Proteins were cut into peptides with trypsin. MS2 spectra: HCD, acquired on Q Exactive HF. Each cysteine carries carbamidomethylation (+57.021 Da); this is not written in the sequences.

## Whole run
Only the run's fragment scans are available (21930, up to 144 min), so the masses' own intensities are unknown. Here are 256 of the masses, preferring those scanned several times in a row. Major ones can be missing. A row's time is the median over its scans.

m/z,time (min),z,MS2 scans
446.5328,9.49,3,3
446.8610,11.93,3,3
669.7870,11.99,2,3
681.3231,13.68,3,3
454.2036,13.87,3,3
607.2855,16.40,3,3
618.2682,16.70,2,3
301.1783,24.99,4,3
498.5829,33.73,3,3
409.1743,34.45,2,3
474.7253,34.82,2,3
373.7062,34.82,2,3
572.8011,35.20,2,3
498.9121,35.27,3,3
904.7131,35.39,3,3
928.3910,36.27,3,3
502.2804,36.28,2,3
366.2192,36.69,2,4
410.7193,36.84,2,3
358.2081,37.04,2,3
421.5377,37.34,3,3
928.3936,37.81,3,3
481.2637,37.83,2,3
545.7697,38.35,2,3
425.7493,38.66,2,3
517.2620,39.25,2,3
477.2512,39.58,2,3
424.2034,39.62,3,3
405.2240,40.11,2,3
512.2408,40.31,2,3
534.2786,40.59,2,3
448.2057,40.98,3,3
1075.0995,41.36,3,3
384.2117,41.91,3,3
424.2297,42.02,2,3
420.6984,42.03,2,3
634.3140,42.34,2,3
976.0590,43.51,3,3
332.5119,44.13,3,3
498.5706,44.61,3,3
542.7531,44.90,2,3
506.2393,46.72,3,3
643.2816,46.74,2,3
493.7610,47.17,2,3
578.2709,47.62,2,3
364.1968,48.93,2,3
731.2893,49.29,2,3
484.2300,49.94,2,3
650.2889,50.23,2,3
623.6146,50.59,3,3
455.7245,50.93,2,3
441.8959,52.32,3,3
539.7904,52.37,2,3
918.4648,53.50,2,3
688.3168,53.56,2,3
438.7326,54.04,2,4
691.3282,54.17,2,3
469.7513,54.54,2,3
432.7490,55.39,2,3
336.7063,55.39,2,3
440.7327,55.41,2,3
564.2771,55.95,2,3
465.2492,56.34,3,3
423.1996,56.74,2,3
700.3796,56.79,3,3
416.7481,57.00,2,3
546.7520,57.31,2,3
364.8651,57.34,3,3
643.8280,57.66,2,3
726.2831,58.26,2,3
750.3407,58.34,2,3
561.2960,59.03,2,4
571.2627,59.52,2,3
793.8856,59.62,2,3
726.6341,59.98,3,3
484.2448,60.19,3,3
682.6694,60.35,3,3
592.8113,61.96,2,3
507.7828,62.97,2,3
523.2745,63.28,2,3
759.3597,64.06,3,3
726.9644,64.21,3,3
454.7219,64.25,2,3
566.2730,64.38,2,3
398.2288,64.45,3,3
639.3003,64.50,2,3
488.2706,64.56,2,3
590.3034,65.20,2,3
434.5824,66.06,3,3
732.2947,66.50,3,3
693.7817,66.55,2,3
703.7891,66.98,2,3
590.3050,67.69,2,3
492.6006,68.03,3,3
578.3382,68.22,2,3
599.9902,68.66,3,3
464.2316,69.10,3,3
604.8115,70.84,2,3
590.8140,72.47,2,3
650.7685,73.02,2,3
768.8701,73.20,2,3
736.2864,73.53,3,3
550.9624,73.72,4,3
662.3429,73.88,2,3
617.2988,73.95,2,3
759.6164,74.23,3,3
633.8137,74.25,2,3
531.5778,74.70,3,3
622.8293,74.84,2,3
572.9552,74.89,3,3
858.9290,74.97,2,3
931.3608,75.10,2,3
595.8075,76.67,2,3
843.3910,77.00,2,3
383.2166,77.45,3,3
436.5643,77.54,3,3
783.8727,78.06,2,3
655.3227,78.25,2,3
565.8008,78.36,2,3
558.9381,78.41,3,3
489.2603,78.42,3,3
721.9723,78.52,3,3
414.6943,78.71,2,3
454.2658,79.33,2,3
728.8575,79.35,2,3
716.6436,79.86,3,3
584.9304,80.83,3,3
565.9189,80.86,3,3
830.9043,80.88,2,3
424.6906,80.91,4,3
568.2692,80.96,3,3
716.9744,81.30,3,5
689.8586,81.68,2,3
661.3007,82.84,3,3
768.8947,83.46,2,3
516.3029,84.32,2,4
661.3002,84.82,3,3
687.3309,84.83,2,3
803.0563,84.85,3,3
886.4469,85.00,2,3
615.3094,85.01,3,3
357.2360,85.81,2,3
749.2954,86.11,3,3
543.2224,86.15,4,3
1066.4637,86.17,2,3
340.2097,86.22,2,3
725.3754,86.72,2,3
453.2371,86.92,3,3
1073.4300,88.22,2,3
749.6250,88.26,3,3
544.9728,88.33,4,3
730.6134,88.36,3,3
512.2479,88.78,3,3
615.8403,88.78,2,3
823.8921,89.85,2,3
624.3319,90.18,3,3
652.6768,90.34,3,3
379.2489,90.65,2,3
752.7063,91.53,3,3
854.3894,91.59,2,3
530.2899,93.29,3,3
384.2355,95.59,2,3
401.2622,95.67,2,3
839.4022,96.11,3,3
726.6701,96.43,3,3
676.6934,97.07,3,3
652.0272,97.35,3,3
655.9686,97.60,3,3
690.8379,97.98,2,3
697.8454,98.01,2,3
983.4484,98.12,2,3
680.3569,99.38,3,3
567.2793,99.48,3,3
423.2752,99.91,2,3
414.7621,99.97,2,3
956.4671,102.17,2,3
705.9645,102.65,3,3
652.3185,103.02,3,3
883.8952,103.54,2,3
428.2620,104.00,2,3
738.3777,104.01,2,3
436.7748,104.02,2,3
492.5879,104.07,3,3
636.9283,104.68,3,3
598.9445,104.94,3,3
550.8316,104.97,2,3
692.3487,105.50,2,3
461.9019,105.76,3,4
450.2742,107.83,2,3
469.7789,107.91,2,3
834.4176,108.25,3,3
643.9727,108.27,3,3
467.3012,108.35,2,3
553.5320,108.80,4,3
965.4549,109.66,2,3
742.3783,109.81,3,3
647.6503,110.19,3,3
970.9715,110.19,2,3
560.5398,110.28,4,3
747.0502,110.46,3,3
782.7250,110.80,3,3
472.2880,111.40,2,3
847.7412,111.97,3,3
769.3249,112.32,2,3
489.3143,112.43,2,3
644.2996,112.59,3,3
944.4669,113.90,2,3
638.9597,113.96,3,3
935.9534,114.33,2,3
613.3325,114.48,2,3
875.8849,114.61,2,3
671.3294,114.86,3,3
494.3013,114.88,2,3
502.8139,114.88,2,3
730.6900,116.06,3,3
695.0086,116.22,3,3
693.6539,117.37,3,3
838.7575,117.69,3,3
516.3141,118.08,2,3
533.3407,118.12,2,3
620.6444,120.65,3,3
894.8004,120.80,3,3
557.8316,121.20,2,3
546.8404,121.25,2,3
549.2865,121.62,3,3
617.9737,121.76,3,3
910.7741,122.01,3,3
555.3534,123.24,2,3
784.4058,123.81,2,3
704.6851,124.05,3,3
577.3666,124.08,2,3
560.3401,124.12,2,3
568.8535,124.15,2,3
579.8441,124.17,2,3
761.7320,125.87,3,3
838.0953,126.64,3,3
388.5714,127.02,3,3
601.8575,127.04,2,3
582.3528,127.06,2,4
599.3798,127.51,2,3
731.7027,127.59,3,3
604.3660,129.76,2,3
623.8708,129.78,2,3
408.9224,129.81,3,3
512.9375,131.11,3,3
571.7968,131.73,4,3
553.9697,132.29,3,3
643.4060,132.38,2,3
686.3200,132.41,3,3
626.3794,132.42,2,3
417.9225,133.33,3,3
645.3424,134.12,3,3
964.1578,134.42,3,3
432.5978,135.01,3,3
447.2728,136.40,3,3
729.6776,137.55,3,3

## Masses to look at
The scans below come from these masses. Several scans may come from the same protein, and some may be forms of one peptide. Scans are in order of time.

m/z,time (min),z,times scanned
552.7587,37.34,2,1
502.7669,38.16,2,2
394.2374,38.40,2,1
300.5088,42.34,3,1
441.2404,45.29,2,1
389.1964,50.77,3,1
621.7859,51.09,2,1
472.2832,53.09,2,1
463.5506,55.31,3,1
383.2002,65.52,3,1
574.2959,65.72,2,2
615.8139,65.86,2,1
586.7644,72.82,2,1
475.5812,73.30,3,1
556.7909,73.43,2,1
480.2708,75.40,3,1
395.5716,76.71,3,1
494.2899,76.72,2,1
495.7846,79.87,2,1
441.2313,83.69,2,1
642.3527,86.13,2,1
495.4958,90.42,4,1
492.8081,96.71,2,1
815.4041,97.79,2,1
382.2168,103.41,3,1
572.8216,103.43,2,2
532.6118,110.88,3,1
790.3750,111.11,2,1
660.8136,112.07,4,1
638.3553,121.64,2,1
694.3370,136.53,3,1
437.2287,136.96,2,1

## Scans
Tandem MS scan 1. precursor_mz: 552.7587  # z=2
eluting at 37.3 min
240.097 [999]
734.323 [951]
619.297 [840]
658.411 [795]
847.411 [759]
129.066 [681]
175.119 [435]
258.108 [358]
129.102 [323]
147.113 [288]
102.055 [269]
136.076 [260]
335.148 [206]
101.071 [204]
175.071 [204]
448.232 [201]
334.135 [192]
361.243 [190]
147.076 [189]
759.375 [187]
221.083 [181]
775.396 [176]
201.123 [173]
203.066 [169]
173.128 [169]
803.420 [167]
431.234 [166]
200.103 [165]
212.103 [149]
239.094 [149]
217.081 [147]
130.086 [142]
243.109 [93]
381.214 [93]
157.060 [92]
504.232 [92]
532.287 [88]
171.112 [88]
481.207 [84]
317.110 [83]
Matched peaks: 175.12 (y1 +R), 335.15 (y2 +C), 448.23 (y3 +L), 619.30 (y5 +GN), 734.32 (y6 +D), 847.41 (y7 +L), 258.11 (b2 +EQ), 240.10 (b2-H2O), 102.06 (a1), 101.07 (imm. Q)
Peptide call: EQLDGNLCR
ID confidence: 0.99

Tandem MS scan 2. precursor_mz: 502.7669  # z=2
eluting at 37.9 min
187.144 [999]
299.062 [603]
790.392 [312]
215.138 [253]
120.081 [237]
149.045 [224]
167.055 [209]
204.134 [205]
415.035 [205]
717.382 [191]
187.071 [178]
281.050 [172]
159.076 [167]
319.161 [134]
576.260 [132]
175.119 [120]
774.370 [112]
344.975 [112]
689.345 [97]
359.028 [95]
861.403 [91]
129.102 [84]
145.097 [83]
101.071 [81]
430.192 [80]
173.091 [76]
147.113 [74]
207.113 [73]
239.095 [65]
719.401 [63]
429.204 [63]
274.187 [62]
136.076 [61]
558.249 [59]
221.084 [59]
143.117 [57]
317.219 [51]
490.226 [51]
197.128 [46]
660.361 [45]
Matched peaks: 147.11 (y1 +K), 204.13 (y2 +G), 317.22 (y3 +L), 660.36 (y7), 717.38 (y8 +G), 187.07 (b2 +DA), 430.19 (b5 +VGS), 129.10 (y1-H2O), 159.08 (a2)
Peptide call: DAVGSAANLGK at M+2
ID confidence: 0.99

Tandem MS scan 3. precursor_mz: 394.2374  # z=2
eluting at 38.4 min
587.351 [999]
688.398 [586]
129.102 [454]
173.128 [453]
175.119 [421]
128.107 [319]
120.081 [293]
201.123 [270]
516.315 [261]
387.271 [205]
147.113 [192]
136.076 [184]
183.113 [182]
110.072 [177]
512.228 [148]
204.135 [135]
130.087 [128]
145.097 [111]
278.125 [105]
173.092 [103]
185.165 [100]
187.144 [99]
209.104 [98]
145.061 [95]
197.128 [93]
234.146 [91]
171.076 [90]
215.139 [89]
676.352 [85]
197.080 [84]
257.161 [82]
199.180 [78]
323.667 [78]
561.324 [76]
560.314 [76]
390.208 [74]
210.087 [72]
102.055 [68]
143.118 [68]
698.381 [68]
Matched peaks: 175.12 (y1 +R), 387.27 (y3 +LV), 516.32 (y4 +E), 587.35 (y5 +A), 688.40 (y6 +T), 201.12 (b2 +VT), 257.16 (y2-NH3), 183.11 (b2-H2O), 173.13 (a2), 145.10 (internal TA-CO), 173.09 (internal TA), 102.06 (imm. E)
Peptide call: VTAELVR
ID confidence: 0.99

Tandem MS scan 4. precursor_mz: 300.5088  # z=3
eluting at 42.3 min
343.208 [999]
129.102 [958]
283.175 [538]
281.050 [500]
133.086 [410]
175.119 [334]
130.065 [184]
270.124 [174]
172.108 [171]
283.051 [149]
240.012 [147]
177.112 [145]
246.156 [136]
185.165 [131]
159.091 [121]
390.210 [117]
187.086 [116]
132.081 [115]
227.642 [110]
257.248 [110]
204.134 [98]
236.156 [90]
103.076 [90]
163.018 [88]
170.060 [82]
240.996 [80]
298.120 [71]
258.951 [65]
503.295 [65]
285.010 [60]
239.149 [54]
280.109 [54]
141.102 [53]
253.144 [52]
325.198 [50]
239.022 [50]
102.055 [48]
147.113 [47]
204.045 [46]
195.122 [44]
Matched peaks: 175.12 (y1 +R), 246.16 (y2 +A), 343.21 (y3 +P), 172.11 (y3 2+), 236.16 (y4 2+ +K), 325.20 (y3-H2O), 227.64 (y4-NH3 2+), 298.12 (b2-H2O), 102.06 (a1), 159.09 (imm. W)
Peptide call: EWLKPAR
ID confidence: 0.95

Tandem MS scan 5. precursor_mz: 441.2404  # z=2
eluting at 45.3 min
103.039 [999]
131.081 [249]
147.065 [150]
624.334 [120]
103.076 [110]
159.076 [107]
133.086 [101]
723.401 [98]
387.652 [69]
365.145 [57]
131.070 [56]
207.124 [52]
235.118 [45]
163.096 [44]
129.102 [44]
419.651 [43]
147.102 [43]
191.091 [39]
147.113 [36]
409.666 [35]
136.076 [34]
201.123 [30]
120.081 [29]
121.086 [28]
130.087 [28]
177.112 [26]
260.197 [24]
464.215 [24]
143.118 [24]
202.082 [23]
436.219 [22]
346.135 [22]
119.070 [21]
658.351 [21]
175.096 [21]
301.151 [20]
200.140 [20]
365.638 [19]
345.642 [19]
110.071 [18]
Matched peaks: 147.11 (y1 +K), 260.20 (y2 +I), 624.33 (y5 +SNY), 723.40 (y6 +V), 159.08 (b2 +SA), 129.10 (y1-H2O), 130.09 (y1-NH3), 131.08 (a2), 301.15 (internal VSN), 365.15 (internal SNY), 464.22 (internal VSNY), 136.08 (imm. Y)
Peptide call: SAVSNYIK
ID confidence: 0.95

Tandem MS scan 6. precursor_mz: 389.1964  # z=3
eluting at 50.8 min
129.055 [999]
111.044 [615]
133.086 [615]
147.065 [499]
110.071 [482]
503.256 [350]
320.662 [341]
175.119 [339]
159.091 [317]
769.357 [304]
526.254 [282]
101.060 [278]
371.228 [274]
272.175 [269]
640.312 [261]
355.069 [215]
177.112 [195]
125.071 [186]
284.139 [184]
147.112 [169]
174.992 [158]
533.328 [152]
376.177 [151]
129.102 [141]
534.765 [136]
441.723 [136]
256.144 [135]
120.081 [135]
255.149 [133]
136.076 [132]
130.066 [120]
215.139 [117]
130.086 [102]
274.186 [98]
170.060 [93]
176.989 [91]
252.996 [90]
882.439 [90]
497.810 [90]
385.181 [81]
Matched peaks: 175.12 (y1 +R), 274.19 (y2 +V), 503.26 (y4 +DN), 640.31 (y5 +H), 320.66 (y5 2+), 769.36 (y6 +E), 385.18 (y6 2+), 882.44 (y7 +L), 441.72 (y7 2+), 534.77 (y8 2+ +W), 284.14 (b2 +PW), 376.18 (y6-H2O 2+), 526.25 (y8-NH3 2+), 256.14 (a2), 110.07 (imm. H), 159.09 (imm. W)
Peptide call: PWLEHDNVR
ID confidence: 0.99

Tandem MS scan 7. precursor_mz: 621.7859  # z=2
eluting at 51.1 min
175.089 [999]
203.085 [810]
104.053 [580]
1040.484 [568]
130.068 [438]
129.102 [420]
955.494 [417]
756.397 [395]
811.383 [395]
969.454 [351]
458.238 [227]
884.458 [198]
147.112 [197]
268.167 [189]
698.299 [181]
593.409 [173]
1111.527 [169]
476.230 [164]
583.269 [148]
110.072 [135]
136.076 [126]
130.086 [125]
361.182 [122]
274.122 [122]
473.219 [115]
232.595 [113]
Matched peaks: 147.11 (y1 +K), 583.27 (y5), 698.30 (y6 +D), 811.38 (y7 +L), 969.45 (y9 +GT), 1040.48 (y10 +A), 1111.53 (y11 +A), 203.09 (b2 +MA), 274.12 (b3 +A), 129.10 (y1-H2O), 130.09 (y1-NH3), 476.23 (y9-H2O 2+), 175.09 (a2), 104.05 (imm. M), 136.08 (imm. Y)
Peptide call: MAAGTLDYTGDK
ID confidence: 0.99

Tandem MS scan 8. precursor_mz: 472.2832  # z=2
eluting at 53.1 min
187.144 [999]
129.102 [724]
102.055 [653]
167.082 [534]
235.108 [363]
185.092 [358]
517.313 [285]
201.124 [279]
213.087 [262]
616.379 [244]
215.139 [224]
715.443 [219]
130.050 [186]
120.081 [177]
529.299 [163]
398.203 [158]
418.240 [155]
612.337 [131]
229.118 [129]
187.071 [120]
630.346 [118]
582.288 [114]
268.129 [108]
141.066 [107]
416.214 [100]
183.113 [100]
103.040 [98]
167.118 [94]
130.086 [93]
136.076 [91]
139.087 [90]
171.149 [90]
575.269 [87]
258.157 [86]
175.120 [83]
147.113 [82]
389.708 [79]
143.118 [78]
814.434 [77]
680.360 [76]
Matched peaks: 175.12 (y1 +R), 418.24 (y4 +SGV), 517.31 (y5 +V), 616.38 (y6 +V), 715.44 (y7 +V), 229.12 (b2 +EV), 102.06 (a1), 201.12 (a2)
Peptide call: EVVVVSGVR
ID confidence: 0.99

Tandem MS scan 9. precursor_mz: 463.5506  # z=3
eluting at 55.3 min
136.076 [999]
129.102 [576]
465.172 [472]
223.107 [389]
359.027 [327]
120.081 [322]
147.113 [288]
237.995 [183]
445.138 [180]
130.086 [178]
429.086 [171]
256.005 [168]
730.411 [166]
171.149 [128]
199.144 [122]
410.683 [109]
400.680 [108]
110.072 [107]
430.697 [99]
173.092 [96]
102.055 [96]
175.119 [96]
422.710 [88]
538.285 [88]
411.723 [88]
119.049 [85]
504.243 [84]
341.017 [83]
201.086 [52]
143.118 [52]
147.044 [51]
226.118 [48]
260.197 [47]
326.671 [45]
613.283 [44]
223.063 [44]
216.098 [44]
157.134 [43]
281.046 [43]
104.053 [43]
Matched peaks: 147.11 (y1 +K), 260.20 (y2 +I), 538.29 (y4 +DY), 613.28 (y10 2+), 504.24 (b4), 129.10 (y1-H2O), 130.09 (y1-NH3), 102.06 (imm. E), 104.05 (imm. M), 136.08 (imm. Y)
Peptide call: YPKDESMDYIK
ID confidence: 0.99

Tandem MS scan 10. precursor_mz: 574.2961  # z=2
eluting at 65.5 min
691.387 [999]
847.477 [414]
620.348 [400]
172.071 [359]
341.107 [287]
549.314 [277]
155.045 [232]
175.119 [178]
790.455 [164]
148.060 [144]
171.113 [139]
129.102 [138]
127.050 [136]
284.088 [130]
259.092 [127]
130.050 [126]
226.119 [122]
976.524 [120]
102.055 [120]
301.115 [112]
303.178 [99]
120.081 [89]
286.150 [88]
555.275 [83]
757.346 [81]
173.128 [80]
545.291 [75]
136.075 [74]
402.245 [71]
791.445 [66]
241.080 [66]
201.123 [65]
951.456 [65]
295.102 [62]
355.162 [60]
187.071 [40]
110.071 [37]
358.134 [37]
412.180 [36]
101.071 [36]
Matched peaks: 175.12 (y1 +R), 303.18 (y2 +Q), 402.25 (y3 +V), 549.31 (y4 +F), 620.35 (y5 +A), 691.39 (y6 +A), 790.46 (y7 +V), 847.48 (y8 +G), 976.52 (y9 +E), 172.07 (b2 +GN), 301.12 (b3 +E), 358.13 (b4 +G), 286.15 (y2-NH3), 155.05 (b2-NH3), 284.09 (b3-NH3), 341.11 (b4-NH3), 171.11 (internal VA), 187.07 (internal EG), 101.07 (imm. Q), 102.06 (imm. E), 120.08 (imm. F)
Peptide call: GNEGVAAFVQR
ID confidence: 0.99

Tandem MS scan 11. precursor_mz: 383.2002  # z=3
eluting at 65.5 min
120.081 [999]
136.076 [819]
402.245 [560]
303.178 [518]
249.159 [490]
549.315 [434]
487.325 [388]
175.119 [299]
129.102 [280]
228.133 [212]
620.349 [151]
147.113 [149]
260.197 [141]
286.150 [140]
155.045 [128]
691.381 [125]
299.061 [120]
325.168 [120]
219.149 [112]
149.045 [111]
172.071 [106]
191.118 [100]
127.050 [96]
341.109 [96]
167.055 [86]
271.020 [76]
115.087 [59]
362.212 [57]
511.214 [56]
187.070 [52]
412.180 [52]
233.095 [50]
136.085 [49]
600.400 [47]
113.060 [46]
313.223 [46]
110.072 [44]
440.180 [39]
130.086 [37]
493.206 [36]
The same neutral mass as scan 10, at another charge and at about the same time. The peaks in common include scan 10's b2, y1, y2, y3, y4, y5 and y6.
Matched peaks: 175.12 (y1 +R), 303.18 (y2 +Q), 402.25 (y3 +V), 549.32 (y4 +F), 620.35 (y5 +A), 691.38 (y6 +A), 172.07 (b2 +GN), 286.15 (y2-NH3), 155.05 (b2-NH3), 341.11 (b4-NH3), 440.18 (b5-NH3), 511.21 (b6-NH3), 187.07 (internal EG), 228.13 (internal VQ), 120.08 (imm. F)
Peptide call: GNEGVAAFVQR
ID confidence: 0.99

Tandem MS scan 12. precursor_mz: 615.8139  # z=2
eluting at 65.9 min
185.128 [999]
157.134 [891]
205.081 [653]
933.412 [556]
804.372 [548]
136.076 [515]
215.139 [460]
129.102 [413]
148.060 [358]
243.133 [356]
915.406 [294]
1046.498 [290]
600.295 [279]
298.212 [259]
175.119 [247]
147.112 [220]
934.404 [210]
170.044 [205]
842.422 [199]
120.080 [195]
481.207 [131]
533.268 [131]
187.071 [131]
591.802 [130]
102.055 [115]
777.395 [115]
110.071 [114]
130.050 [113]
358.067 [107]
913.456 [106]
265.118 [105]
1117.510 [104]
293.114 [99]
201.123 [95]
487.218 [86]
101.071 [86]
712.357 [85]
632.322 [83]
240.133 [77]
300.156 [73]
Matched peaks: 148.06 (y1 +E), 205.08 (y2 +G), 632.32 (y6), 804.37 (y8 +GD), 933.41 (y9 +E), 1046.50 (y10 +L), 185.13 (b2 +LA), 298.21 (b3 +L), 913.46 (b9), 130.05 (y1-H2O), 187.07 (y2-H2O), 300.16 (y3-H2O), 915.41 (y9-H2O), 157.13 (a2), 215.14 (internal LE-CO), 243.13 (internal LE), 102.06 (imm. E)
Peptide call: LALEGDKGELGE
ID confidence: 0.99

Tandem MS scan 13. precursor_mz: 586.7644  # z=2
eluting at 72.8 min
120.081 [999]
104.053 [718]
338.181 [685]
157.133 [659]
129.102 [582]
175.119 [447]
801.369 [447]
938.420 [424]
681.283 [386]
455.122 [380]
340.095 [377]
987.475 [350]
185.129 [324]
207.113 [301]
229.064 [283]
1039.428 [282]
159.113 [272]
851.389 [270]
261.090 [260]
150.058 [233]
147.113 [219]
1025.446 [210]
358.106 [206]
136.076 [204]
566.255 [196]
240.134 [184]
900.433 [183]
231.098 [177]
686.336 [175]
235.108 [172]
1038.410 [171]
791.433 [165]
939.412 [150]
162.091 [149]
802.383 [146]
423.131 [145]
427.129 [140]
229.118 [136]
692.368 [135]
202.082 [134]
Matched peaks: 175.12 (y1 +R), 566.26 (y4 +EFD), 681.28 (y5 +D), 851.39 (y7 +GI), 938.42 (y8 +S), 1025.45 (y9 +S), 235.11 (b2 +FS), 207.11 (a2), 120.08 (imm. F)
Peptide call: FSSGIDEFDR
ID confidence: 0.99

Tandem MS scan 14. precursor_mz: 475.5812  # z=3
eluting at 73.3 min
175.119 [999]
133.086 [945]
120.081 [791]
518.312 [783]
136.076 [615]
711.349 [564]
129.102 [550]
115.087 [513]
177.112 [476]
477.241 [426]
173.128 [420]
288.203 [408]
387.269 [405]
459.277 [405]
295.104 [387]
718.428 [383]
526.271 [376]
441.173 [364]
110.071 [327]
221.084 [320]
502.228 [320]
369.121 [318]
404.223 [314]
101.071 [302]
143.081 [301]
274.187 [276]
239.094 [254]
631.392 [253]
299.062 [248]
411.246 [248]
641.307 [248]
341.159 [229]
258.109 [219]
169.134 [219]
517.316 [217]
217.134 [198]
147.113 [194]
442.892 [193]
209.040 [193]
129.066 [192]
Matched peaks: 175.12 (y1 +R), 411.25 (y3 +VH), 526.27 (y4 +D), 711.35 (y6 +GQ), 169.13 (a2), 502.23 (internal PFEQ), 101.07 (imm. Q), 110.07 (imm. H), 120.08 (imm. F)
Peptide call: VPFEQIGQDVHR
ID confidence: 0.90

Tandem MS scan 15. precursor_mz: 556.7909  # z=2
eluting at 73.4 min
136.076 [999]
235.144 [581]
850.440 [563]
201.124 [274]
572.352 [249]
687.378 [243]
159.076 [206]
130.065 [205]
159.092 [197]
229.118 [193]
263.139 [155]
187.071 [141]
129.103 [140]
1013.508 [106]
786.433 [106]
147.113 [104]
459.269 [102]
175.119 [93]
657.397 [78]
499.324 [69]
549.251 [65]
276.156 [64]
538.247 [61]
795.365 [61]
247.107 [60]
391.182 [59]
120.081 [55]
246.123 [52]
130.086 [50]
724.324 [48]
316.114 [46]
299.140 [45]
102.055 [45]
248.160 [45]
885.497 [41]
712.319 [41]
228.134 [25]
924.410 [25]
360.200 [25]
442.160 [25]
Matched peaks: 175.12 (y1 +R), 360.20 (y3 +NA), 459.27 (y4 +V), 572.35 (y5 +L), 687.38 (y6 +D), 850.44 (y7 +Y), 1013.51 (y8 +Y), 263.14 (b2 +VY), 235.14 (a2), 201.12 (internal DL-CO), 229.12 (internal DL), 442.16 (internal YYD), 136.08 (imm. Y)
Peptide call: VYYDLVNAR
ID confidence: 0.99

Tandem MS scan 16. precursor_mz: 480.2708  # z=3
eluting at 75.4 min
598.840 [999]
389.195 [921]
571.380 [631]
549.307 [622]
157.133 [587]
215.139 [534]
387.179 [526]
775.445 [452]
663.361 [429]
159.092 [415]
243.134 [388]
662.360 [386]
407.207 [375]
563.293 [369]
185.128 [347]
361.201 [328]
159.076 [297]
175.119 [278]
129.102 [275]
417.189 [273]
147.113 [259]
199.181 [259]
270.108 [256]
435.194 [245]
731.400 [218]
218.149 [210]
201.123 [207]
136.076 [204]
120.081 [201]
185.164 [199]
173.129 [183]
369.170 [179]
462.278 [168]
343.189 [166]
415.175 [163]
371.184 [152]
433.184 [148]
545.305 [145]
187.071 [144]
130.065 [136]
Matched peaks: 175.12 (y1 +R), 462.28 (y8 2+), 549.31 (y10 2+ +SS), 598.84 (y11 2+ +V), 663.36 (y12 2+ +E), 243.13 (b2 +LE), 215.14 (a2)
Peptide call: LEVSSPGLDRPLR
ID confidence: 0.90

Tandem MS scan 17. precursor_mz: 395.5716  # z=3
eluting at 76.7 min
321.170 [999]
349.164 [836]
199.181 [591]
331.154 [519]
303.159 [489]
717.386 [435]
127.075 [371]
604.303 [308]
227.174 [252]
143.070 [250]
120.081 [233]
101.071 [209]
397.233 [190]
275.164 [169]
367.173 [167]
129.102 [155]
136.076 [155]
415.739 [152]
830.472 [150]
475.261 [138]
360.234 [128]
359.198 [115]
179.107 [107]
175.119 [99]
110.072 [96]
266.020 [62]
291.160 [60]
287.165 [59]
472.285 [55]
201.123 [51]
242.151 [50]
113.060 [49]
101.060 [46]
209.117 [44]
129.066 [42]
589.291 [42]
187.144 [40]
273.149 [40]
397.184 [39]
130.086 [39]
Matched peaks: 360.23 (y3 +GRK), 475.26 (y4 +D), 604.30 (y5 +E), 717.39 (y6 +L), 359.20 (y6 2+), 830.47 (y7 +I), 415.74 (y7 2+), 472.29 (y8 2+ +L), 129.07 (b2 +GA), 242.15 (b3 +I), 129.10 (y1-H2O), 130.09 (y1-NH3), 101.07 (a2)
Peptide call: GAILILEDGRK
ID confidence: 0.99

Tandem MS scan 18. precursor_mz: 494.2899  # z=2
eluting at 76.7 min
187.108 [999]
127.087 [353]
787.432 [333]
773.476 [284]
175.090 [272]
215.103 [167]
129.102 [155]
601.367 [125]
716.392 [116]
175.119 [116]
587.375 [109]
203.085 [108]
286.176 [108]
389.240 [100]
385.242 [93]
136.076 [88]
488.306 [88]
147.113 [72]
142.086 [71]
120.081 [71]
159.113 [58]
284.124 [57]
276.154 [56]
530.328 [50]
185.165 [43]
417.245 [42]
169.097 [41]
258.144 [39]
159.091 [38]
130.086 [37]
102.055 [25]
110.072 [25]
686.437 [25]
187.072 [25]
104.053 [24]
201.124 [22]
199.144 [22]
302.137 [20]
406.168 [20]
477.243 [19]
Matched peaks: 147.11 (y1 +K), 276.15 (y2 +E), 389.24 (y3 +L), 488.31 (y4 +V), 587.38 (y5 +V), 686.44 (y6 +V), 773.48 (y7 +S), 215.10 (b2 +DV), 302.14 (b3 +S), 129.10 (y1-H2O), 130.09 (y1-NH3), 258.14 (y2-H2O), 284.12 (b3-H2O), 187.11 (a2), 199.14 (internal VV), 286.18 (internal VSV), 385.24 (internal VSVV), 102.06 (imm. E)
Peptide call: DVSVVVLEK
ID confidence: 0.99
Looks chimeric with: AMADALLER (2+), giving 175.12 (y1), 203.09 (b2), 417.25 (y3), 530.33 (y4), 601.37 (y5), 716.39 (y6), 787.43 (y7)

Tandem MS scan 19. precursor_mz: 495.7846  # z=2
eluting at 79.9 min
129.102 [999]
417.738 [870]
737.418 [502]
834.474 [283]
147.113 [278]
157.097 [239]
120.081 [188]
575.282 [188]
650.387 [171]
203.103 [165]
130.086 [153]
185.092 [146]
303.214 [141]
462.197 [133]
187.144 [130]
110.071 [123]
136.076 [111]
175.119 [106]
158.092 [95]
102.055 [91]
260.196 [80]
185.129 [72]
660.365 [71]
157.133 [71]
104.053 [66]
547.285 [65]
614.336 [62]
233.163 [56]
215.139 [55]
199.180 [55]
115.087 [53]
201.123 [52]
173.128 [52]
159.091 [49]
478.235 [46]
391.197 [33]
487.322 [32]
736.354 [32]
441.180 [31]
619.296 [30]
Matched peaks: 147.11 (y1 +K), 260.20 (y2 +L), 487.32 (y4 +NL), 650.39 (y5 +Y), 737.42 (y6 +S), 834.47 (y7 +P), 417.74 (y7 2+), 157.10 (b2 +GV), 130.09 (y1-NH3), 129.10 (a2), 185.09 (internal PS), 391.20 (internal YNL), 462.20 (internal PSYN), 575.28 (internal PSYNL), 136.08 (imm. Y)
Peptide call: GVPSYNLLK
ID confidence: 0.99

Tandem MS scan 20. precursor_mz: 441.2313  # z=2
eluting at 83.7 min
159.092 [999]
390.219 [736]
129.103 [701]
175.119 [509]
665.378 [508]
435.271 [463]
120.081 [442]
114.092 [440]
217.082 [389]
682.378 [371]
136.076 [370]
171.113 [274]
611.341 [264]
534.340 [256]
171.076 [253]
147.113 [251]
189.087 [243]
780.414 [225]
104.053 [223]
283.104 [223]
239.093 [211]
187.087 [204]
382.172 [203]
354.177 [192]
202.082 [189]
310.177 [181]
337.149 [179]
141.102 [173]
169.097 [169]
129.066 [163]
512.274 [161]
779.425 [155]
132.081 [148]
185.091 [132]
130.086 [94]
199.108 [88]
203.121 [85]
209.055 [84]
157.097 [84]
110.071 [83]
Matched peaks: 175.12 (y1 +R), 435.27 (y3 +IF), 534.34 (y4 +V), 665.38 (y5 +M), 780.41 (y6 +D), 217.08 (b2 +TD), 189.09 (a2), 104.05 (imm. M), 120.08 (imm. F)
Peptide call: TDMVIFR
ID confidence: 0.99

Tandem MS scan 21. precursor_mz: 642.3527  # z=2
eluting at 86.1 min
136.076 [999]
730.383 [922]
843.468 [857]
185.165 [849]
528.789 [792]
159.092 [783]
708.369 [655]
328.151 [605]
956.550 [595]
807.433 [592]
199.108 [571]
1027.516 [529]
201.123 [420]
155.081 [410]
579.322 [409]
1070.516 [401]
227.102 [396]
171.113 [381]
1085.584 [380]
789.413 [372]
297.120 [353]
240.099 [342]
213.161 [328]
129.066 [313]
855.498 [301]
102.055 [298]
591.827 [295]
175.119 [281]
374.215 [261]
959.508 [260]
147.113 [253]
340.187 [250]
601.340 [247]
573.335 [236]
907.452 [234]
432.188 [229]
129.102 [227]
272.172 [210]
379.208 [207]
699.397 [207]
Matched peaks: 175.12 (y1 +R), 374.22 (y3 +AQ), 601.34 (y5 +QV), 730.38 (y6 +E), 843.47 (y7 +L), 956.55 (y8 +L), 1085.58 (y9 +E), 591.83 (y10 2+ +P), 199.11 (b2 +TP), 328.15 (b3 +E), 171.11 (a2), 340.19 (internal PEL), 102.06 (imm. E)
Peptide call: TPELLEQVAQR
ID confidence: 0.99

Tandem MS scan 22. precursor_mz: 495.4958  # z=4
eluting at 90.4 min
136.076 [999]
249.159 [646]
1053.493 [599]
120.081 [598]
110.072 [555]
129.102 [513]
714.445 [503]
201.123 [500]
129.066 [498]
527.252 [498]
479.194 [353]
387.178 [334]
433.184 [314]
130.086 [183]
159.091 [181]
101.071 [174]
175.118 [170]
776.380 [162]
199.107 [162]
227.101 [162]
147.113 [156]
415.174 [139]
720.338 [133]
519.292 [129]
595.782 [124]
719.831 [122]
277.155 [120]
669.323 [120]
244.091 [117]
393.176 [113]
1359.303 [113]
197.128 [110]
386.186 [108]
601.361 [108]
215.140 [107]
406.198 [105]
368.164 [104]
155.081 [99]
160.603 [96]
Matched peaks: 175.12 (y1 +R), 669.32 (y5), 1053.49 (y9), 527.25 (y9 2+), 595.78 (y10 2+ +H), 719.83 (y12 2+ +TF), 776.38 (y13 2+ +I), 129.07 (b2 +AG), 720.34 (b14 2+), 101.07 (a2), 244.09 (internal GAD), 110.07 (imm. H), 120.08 (imm. F)
Peptide call: AGADLITFHPEASEHIDR
ID confidence: 0.90

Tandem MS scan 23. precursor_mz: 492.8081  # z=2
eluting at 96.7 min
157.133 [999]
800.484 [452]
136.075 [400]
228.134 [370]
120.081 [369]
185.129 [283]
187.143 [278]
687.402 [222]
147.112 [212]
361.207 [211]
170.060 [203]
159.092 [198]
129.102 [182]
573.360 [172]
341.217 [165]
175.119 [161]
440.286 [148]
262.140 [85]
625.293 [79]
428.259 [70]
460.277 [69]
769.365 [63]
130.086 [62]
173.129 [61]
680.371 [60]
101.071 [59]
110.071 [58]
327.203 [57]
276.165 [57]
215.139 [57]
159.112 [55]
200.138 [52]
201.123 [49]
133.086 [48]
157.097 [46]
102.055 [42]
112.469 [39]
Matched peaks: 147.11 (y1 +K), 262.14 (y2 +D), 361.21 (y3 +V), 460.28 (y4 +V), 573.36 (y5 +I), 687.40 (y6 +N), 800.48 (y7 +L), 185.13 (b2 +AI), 129.10 (y1-H2O), 130.09 (y1-NH3), 157.13 (a2), 200.14 (internal LN-CO), 228.13 (internal LN), 327.20 (internal NIV), 341.22 (internal ILN), 440.29 (internal LNIV)
Peptide call: AILNIVVDK
ID confidence: 0.99

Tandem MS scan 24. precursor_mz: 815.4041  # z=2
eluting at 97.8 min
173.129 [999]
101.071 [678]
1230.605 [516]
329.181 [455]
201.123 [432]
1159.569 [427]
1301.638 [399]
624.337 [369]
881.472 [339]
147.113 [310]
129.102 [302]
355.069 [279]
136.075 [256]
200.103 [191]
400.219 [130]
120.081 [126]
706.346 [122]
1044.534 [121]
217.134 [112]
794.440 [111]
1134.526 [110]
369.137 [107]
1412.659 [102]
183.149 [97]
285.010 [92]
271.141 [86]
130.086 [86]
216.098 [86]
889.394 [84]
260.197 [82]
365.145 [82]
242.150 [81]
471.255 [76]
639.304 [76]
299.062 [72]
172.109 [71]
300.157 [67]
Relative to scan 5, this peptide measures about 748.33 Da heavier. Shared peaks include scan 5's y1, y2 and y5.
Matched peaks: 147.11 (y1 +K), 260.20 (y2 +I), 624.34 (y5 +SNY), 794.44 (y7 +AV), 881.47 (y8 +S), 1044.53 (y9 +Y), 1159.57 (y10 +D), 1230.61 (y11 +A), 1301.64 (y12 +A), 201.12 (b2 +SL), 329.18 (b3 +Q), 400.22 (b4 +A), 471.26 (b5 +A), 129.10 (y1-H2O), 130.09 (y1-NH3), 1412.66 (y13-NH3), 706.35 (y13-H2O 2+), 173.13 (a2), 172.11 (internal QA-CO), 200.10 (internal QA), 242.15 (internal LQ), 271.14 (internal QAA), 365.15 (internal SNY), 101.07 (imm. Q), 136.08 (imm. Y)
Peptide call: SLQAADYSAVSNYIK
ID confidence: 0.90

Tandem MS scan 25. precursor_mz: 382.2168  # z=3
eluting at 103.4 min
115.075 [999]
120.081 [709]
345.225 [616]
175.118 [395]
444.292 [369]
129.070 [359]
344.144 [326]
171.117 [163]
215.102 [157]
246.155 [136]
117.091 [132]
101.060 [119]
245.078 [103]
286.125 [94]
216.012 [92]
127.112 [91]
Matched peaks: 175.12 (y1 +R), 246.16 (y2 +A), 345.23 (y3 +V), 444.29 (y4 +V), 215.10 (b2 +VD), 344.14 (b3 +E), 245.08 (internal DE), 120.08 (imm. F)
Peptide call: VDEIPFVVAR
ID confidence: 0.99

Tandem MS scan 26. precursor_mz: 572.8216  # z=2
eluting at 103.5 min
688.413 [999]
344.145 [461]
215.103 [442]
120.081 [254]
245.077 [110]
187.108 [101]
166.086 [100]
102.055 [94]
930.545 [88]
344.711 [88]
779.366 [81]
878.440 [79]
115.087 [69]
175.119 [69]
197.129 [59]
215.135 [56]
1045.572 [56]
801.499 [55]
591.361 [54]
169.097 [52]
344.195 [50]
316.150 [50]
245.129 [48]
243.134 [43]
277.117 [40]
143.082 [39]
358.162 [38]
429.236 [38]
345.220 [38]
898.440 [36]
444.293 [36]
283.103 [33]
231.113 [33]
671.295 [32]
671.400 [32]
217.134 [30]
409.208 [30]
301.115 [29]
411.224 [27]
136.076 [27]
The same neutral mass as scan 25, at another charge and at about the same time. Recurring here: scan 25's b2, b3, y1 and y4.
Matched peaks: 175.12 (y1 +R), 444.29 (y4 +VVA), 591.36 (y5 +F), 688.41 (y6 +P), 344.71 (y6 2+), 801.50 (y7 +I), 930.55 (y8 +E), 1045.57 (y9 +D), 215.10 (b2 +VD), 344.15 (b3 +E), 187.11 (a2), 316.15 (a3), 217.13 (internal PF-CO), 243.13 (internal EI), 245.08 (internal DE), 245.13 (internal PF), 344.20 (internal PFV), 358.16 (internal DEI), 102.06 (imm. E), 120.08 (imm. F)
Peptide call: VDEIPFVVAR
ID confidence: 0.99

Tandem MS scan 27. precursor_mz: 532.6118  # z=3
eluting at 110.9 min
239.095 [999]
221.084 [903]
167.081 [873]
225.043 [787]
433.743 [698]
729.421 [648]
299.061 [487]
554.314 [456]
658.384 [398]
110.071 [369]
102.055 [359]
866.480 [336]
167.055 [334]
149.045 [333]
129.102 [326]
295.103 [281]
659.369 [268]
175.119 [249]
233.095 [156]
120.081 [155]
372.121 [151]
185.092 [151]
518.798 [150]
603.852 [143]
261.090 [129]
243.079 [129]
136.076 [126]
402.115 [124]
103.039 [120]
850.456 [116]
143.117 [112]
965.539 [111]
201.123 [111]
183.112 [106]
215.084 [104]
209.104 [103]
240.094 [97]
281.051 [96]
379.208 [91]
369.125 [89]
Matched peaks: 175.12 (y1 +R), 658.38 (y6), 729.42 (y7 +A), 866.48 (y8 +H), 433.74 (y8 2+), 965.54 (y9 +V), 518.80 (y10 2+ +A), 554.31 (y11 2+ +A), 603.85 (y12 2+ +V), 261.09 (b2 +EM), 659.37 (y13-H2O 2+), 243.08 (b2-H2O), 372.12 (b3-H2O), 102.06 (a1), 233.10 (a2), 209.10 (internal HA), 379.21 (internal AAVH), 110.07 (imm. H)
Peptide call: EMEVAAVHAVAELAR
ID confidence: 0.99

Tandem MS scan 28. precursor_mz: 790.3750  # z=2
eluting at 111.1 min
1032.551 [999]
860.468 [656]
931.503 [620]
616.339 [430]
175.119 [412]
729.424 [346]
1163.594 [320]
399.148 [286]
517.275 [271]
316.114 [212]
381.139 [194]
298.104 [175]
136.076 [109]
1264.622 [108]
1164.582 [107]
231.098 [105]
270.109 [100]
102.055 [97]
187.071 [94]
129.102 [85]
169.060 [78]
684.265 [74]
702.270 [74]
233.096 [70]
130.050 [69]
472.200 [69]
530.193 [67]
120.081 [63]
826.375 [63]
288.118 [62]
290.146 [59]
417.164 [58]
Matched peaks: 175.12 (y1 +R), 290.15 (y2 +D), 517.28 (y4 +NI), 616.34 (y5 +V), 729.42 (y6 +I), 860.47 (y7 +M), 931.50 (y8 +A), 1032.55 (y9 +T), 1163.59 (y10 +M), 1264.62 (y11 +T), 187.07 (b2 +EG), 316.11 (b3 +E), 417.16 (b4 +T), 169.06 (b2-H2O), 298.10 (b3-H2O), 399.15 (b4-H2O), 530.19 (b5-H2O), 702.27 (b7-H2O), 102.06 (a1), 288.12 (a3), 231.10 (internal ET), 233.10 (internal TM)
Peptide call: EGETMTAMIVNIDR
ID confidence: 0.99

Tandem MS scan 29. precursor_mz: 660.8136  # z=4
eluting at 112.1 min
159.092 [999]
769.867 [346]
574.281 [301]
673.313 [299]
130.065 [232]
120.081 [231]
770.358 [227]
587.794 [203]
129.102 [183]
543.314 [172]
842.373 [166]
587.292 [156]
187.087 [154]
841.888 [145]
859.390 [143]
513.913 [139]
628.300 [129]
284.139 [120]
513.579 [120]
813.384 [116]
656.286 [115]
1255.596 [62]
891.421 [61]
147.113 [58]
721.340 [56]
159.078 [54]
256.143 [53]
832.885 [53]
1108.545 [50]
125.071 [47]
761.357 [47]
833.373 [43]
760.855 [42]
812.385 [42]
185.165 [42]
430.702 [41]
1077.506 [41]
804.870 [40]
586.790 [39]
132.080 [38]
Matched peaks: 147.11 (y1 +K), 574.28 (y5), 812.39 (y7 +HT), 1255.60 (y11), 628.30 (y11 2+), 721.34 (y12 2+ +W), 769.87 (y13 2+ +P), 513.58 (y13 3+), 813.38 (y14 2+ +S), 841.89 (y15 2+ +G), 891.42 (y16 2+ +V), 673.31 (b6), 859.39 (b7 +W), 129.10 (y1-H2O), 760.86 (y13-H2O 2+), 761.36 (y13-NH3 2+), 804.87 (y14-NH3 2+), 832.89 (y15-H2O 2+), 833.37 (y15-NH3 2+), 656.29 (b6-NH3), 842.37 (b7-NH3), 256.14 (internal PW-CO), 284.14 (internal PW), 159.09 (imm. W), 513.91 (y13 3+ M+1)
Peptide call: DKSDNLWVGSPWSIENHTPENSK
ID confidence: 0.90

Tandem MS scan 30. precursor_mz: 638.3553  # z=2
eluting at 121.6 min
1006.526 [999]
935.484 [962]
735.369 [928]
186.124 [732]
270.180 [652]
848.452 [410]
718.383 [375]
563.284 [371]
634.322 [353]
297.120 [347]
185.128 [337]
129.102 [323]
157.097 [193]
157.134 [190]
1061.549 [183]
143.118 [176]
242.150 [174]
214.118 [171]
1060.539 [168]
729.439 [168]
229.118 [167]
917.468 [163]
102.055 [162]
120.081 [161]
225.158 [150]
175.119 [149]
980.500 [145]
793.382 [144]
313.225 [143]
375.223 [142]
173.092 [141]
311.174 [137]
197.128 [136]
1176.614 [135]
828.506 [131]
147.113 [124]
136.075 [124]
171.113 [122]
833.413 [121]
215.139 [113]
Matched peaks: 147.11 (y1 +K), 375.22 (y3 +LD), 563.28 (y5 +GM), 634.32 (y6 +A), 735.37 (y7 +T), 848.45 (y8 +L), 935.48 (y9 +S), 1006.53 (y10 +A), 157.10 (b2 +VG), 270.18 (b3 +L), 917.47 (y9-H2O), 129.10 (a2), 143.12 (internal GL-CO), 157.13 (internal LA-CO), 171.11 (internal GL), 173.09 (internal TA), 185.13 (internal LA), 197.13 (internal LT-H2O), 215.14 (internal LT), 229.12 (internal LD), 242.15 (internal GLA)
Peptide call: VGLASLTAGMLDK
ID confidence: 0.99

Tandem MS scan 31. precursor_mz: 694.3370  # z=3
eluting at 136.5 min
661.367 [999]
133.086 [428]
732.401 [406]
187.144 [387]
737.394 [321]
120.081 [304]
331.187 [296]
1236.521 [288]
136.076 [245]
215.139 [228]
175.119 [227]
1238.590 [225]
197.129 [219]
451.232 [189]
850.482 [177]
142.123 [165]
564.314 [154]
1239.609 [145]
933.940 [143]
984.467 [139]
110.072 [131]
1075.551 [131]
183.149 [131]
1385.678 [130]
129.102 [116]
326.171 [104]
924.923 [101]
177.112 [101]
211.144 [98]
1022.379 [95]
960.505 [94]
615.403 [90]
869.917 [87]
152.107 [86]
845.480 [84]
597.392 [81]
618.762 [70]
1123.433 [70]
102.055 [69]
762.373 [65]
Matched peaks: 175.12 (y1 +R), 451.23 (y3 +FE), 564.31 (y4 +L), 661.37 (y5 +P), 331.19 (y5 2+), 732.40 (y6 +A), 845.48 (y7 +I), 960.51 (y8 +D), 1075.55 (y9 +D), 1238.59 (y10 +Y), 1385.68 (y11 +F), 933.94 (y16 2+), 984.47 (y17 2+ +T), 215.14 (b2 +LT), 1236.52 (b11), 618.76 (b11 2+), 924.92 (y16-H2O 2+), 197.13 (b2-H2O), 326.17 (b3-H2O), 187.14 (a2), 183.15 (internal PL-CO), 211.14 (internal PL), 102.06 (imm. E), 110.07 (imm. H), 120.08 (imm. F), 136.08 (imm. Y)
Peptide call: LTEAGSHFYDDIAPLFER
ID confidence: 0.99

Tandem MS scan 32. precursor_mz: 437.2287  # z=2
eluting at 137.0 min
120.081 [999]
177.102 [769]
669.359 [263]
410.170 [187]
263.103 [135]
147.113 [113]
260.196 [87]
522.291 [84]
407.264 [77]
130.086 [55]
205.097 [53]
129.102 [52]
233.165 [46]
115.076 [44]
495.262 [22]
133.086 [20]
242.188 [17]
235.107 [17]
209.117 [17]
Matched peaks: 147.11 (y1 +K), 260.20 (y2 +I), 407.26 (y3 +F), 522.29 (y4 +D), 669.36 (y5 +F), 205.10 (b2 +GF), 129.10 (y1-H2O), 130.09 (y1-NH3), 242.19 (y2-H2O), 177.10 (a2), 235.11 (internal FD-CO), 263.10 (internal FD), 410.17 (internal FFD), 120.08 (imm. F)
Peptide call: GFFDFIK
ID confidence: 0.99

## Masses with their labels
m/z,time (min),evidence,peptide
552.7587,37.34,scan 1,EQLDGNLCR
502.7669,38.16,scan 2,DAVGSAANLGK at M+2
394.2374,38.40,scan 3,VTAELVR
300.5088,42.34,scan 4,EWLKPAR
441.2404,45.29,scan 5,SAVSNYIK
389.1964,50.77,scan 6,PWLEHDNVR
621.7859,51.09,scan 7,MAAGTLDYTGDK
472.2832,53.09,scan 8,EVVVVSGVR
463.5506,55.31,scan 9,YPKDESMDYIK
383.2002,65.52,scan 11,GNEGVAAFVQR
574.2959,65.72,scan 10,GNEGVAAFVQR
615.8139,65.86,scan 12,LALEGDKGELGE
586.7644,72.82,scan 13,FSSGIDEFDR
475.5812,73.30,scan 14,VPFEQIGQDVHR
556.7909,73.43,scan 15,VYYDLVNAR
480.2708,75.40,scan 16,LEVSSPGLDRPLR
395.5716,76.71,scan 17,GAILILEDGRK
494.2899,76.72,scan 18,DVSVVVLEK
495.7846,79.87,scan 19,GVPSYNLLK
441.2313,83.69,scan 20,TDMVIFR
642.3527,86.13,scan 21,TPELLEQVAQR
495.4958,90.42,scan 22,AGADLITFHPEASEHIDR
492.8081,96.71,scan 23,AILNIVVDK
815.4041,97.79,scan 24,SLQAADYSAVSNYIK
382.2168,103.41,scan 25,VDEIPFVVAR
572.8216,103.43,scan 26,VDEIPFVVAR
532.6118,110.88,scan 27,EMEVAAVHAVAELAR
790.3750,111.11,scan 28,EGETMTAMIVNIDR
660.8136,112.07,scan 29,DKSDNLWVGSPWSIENHTPENSK
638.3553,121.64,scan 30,VGLASLTAGMLDK
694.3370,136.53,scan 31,LTEAGSHFYDDIAPLFER
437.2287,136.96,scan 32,GFFDFIK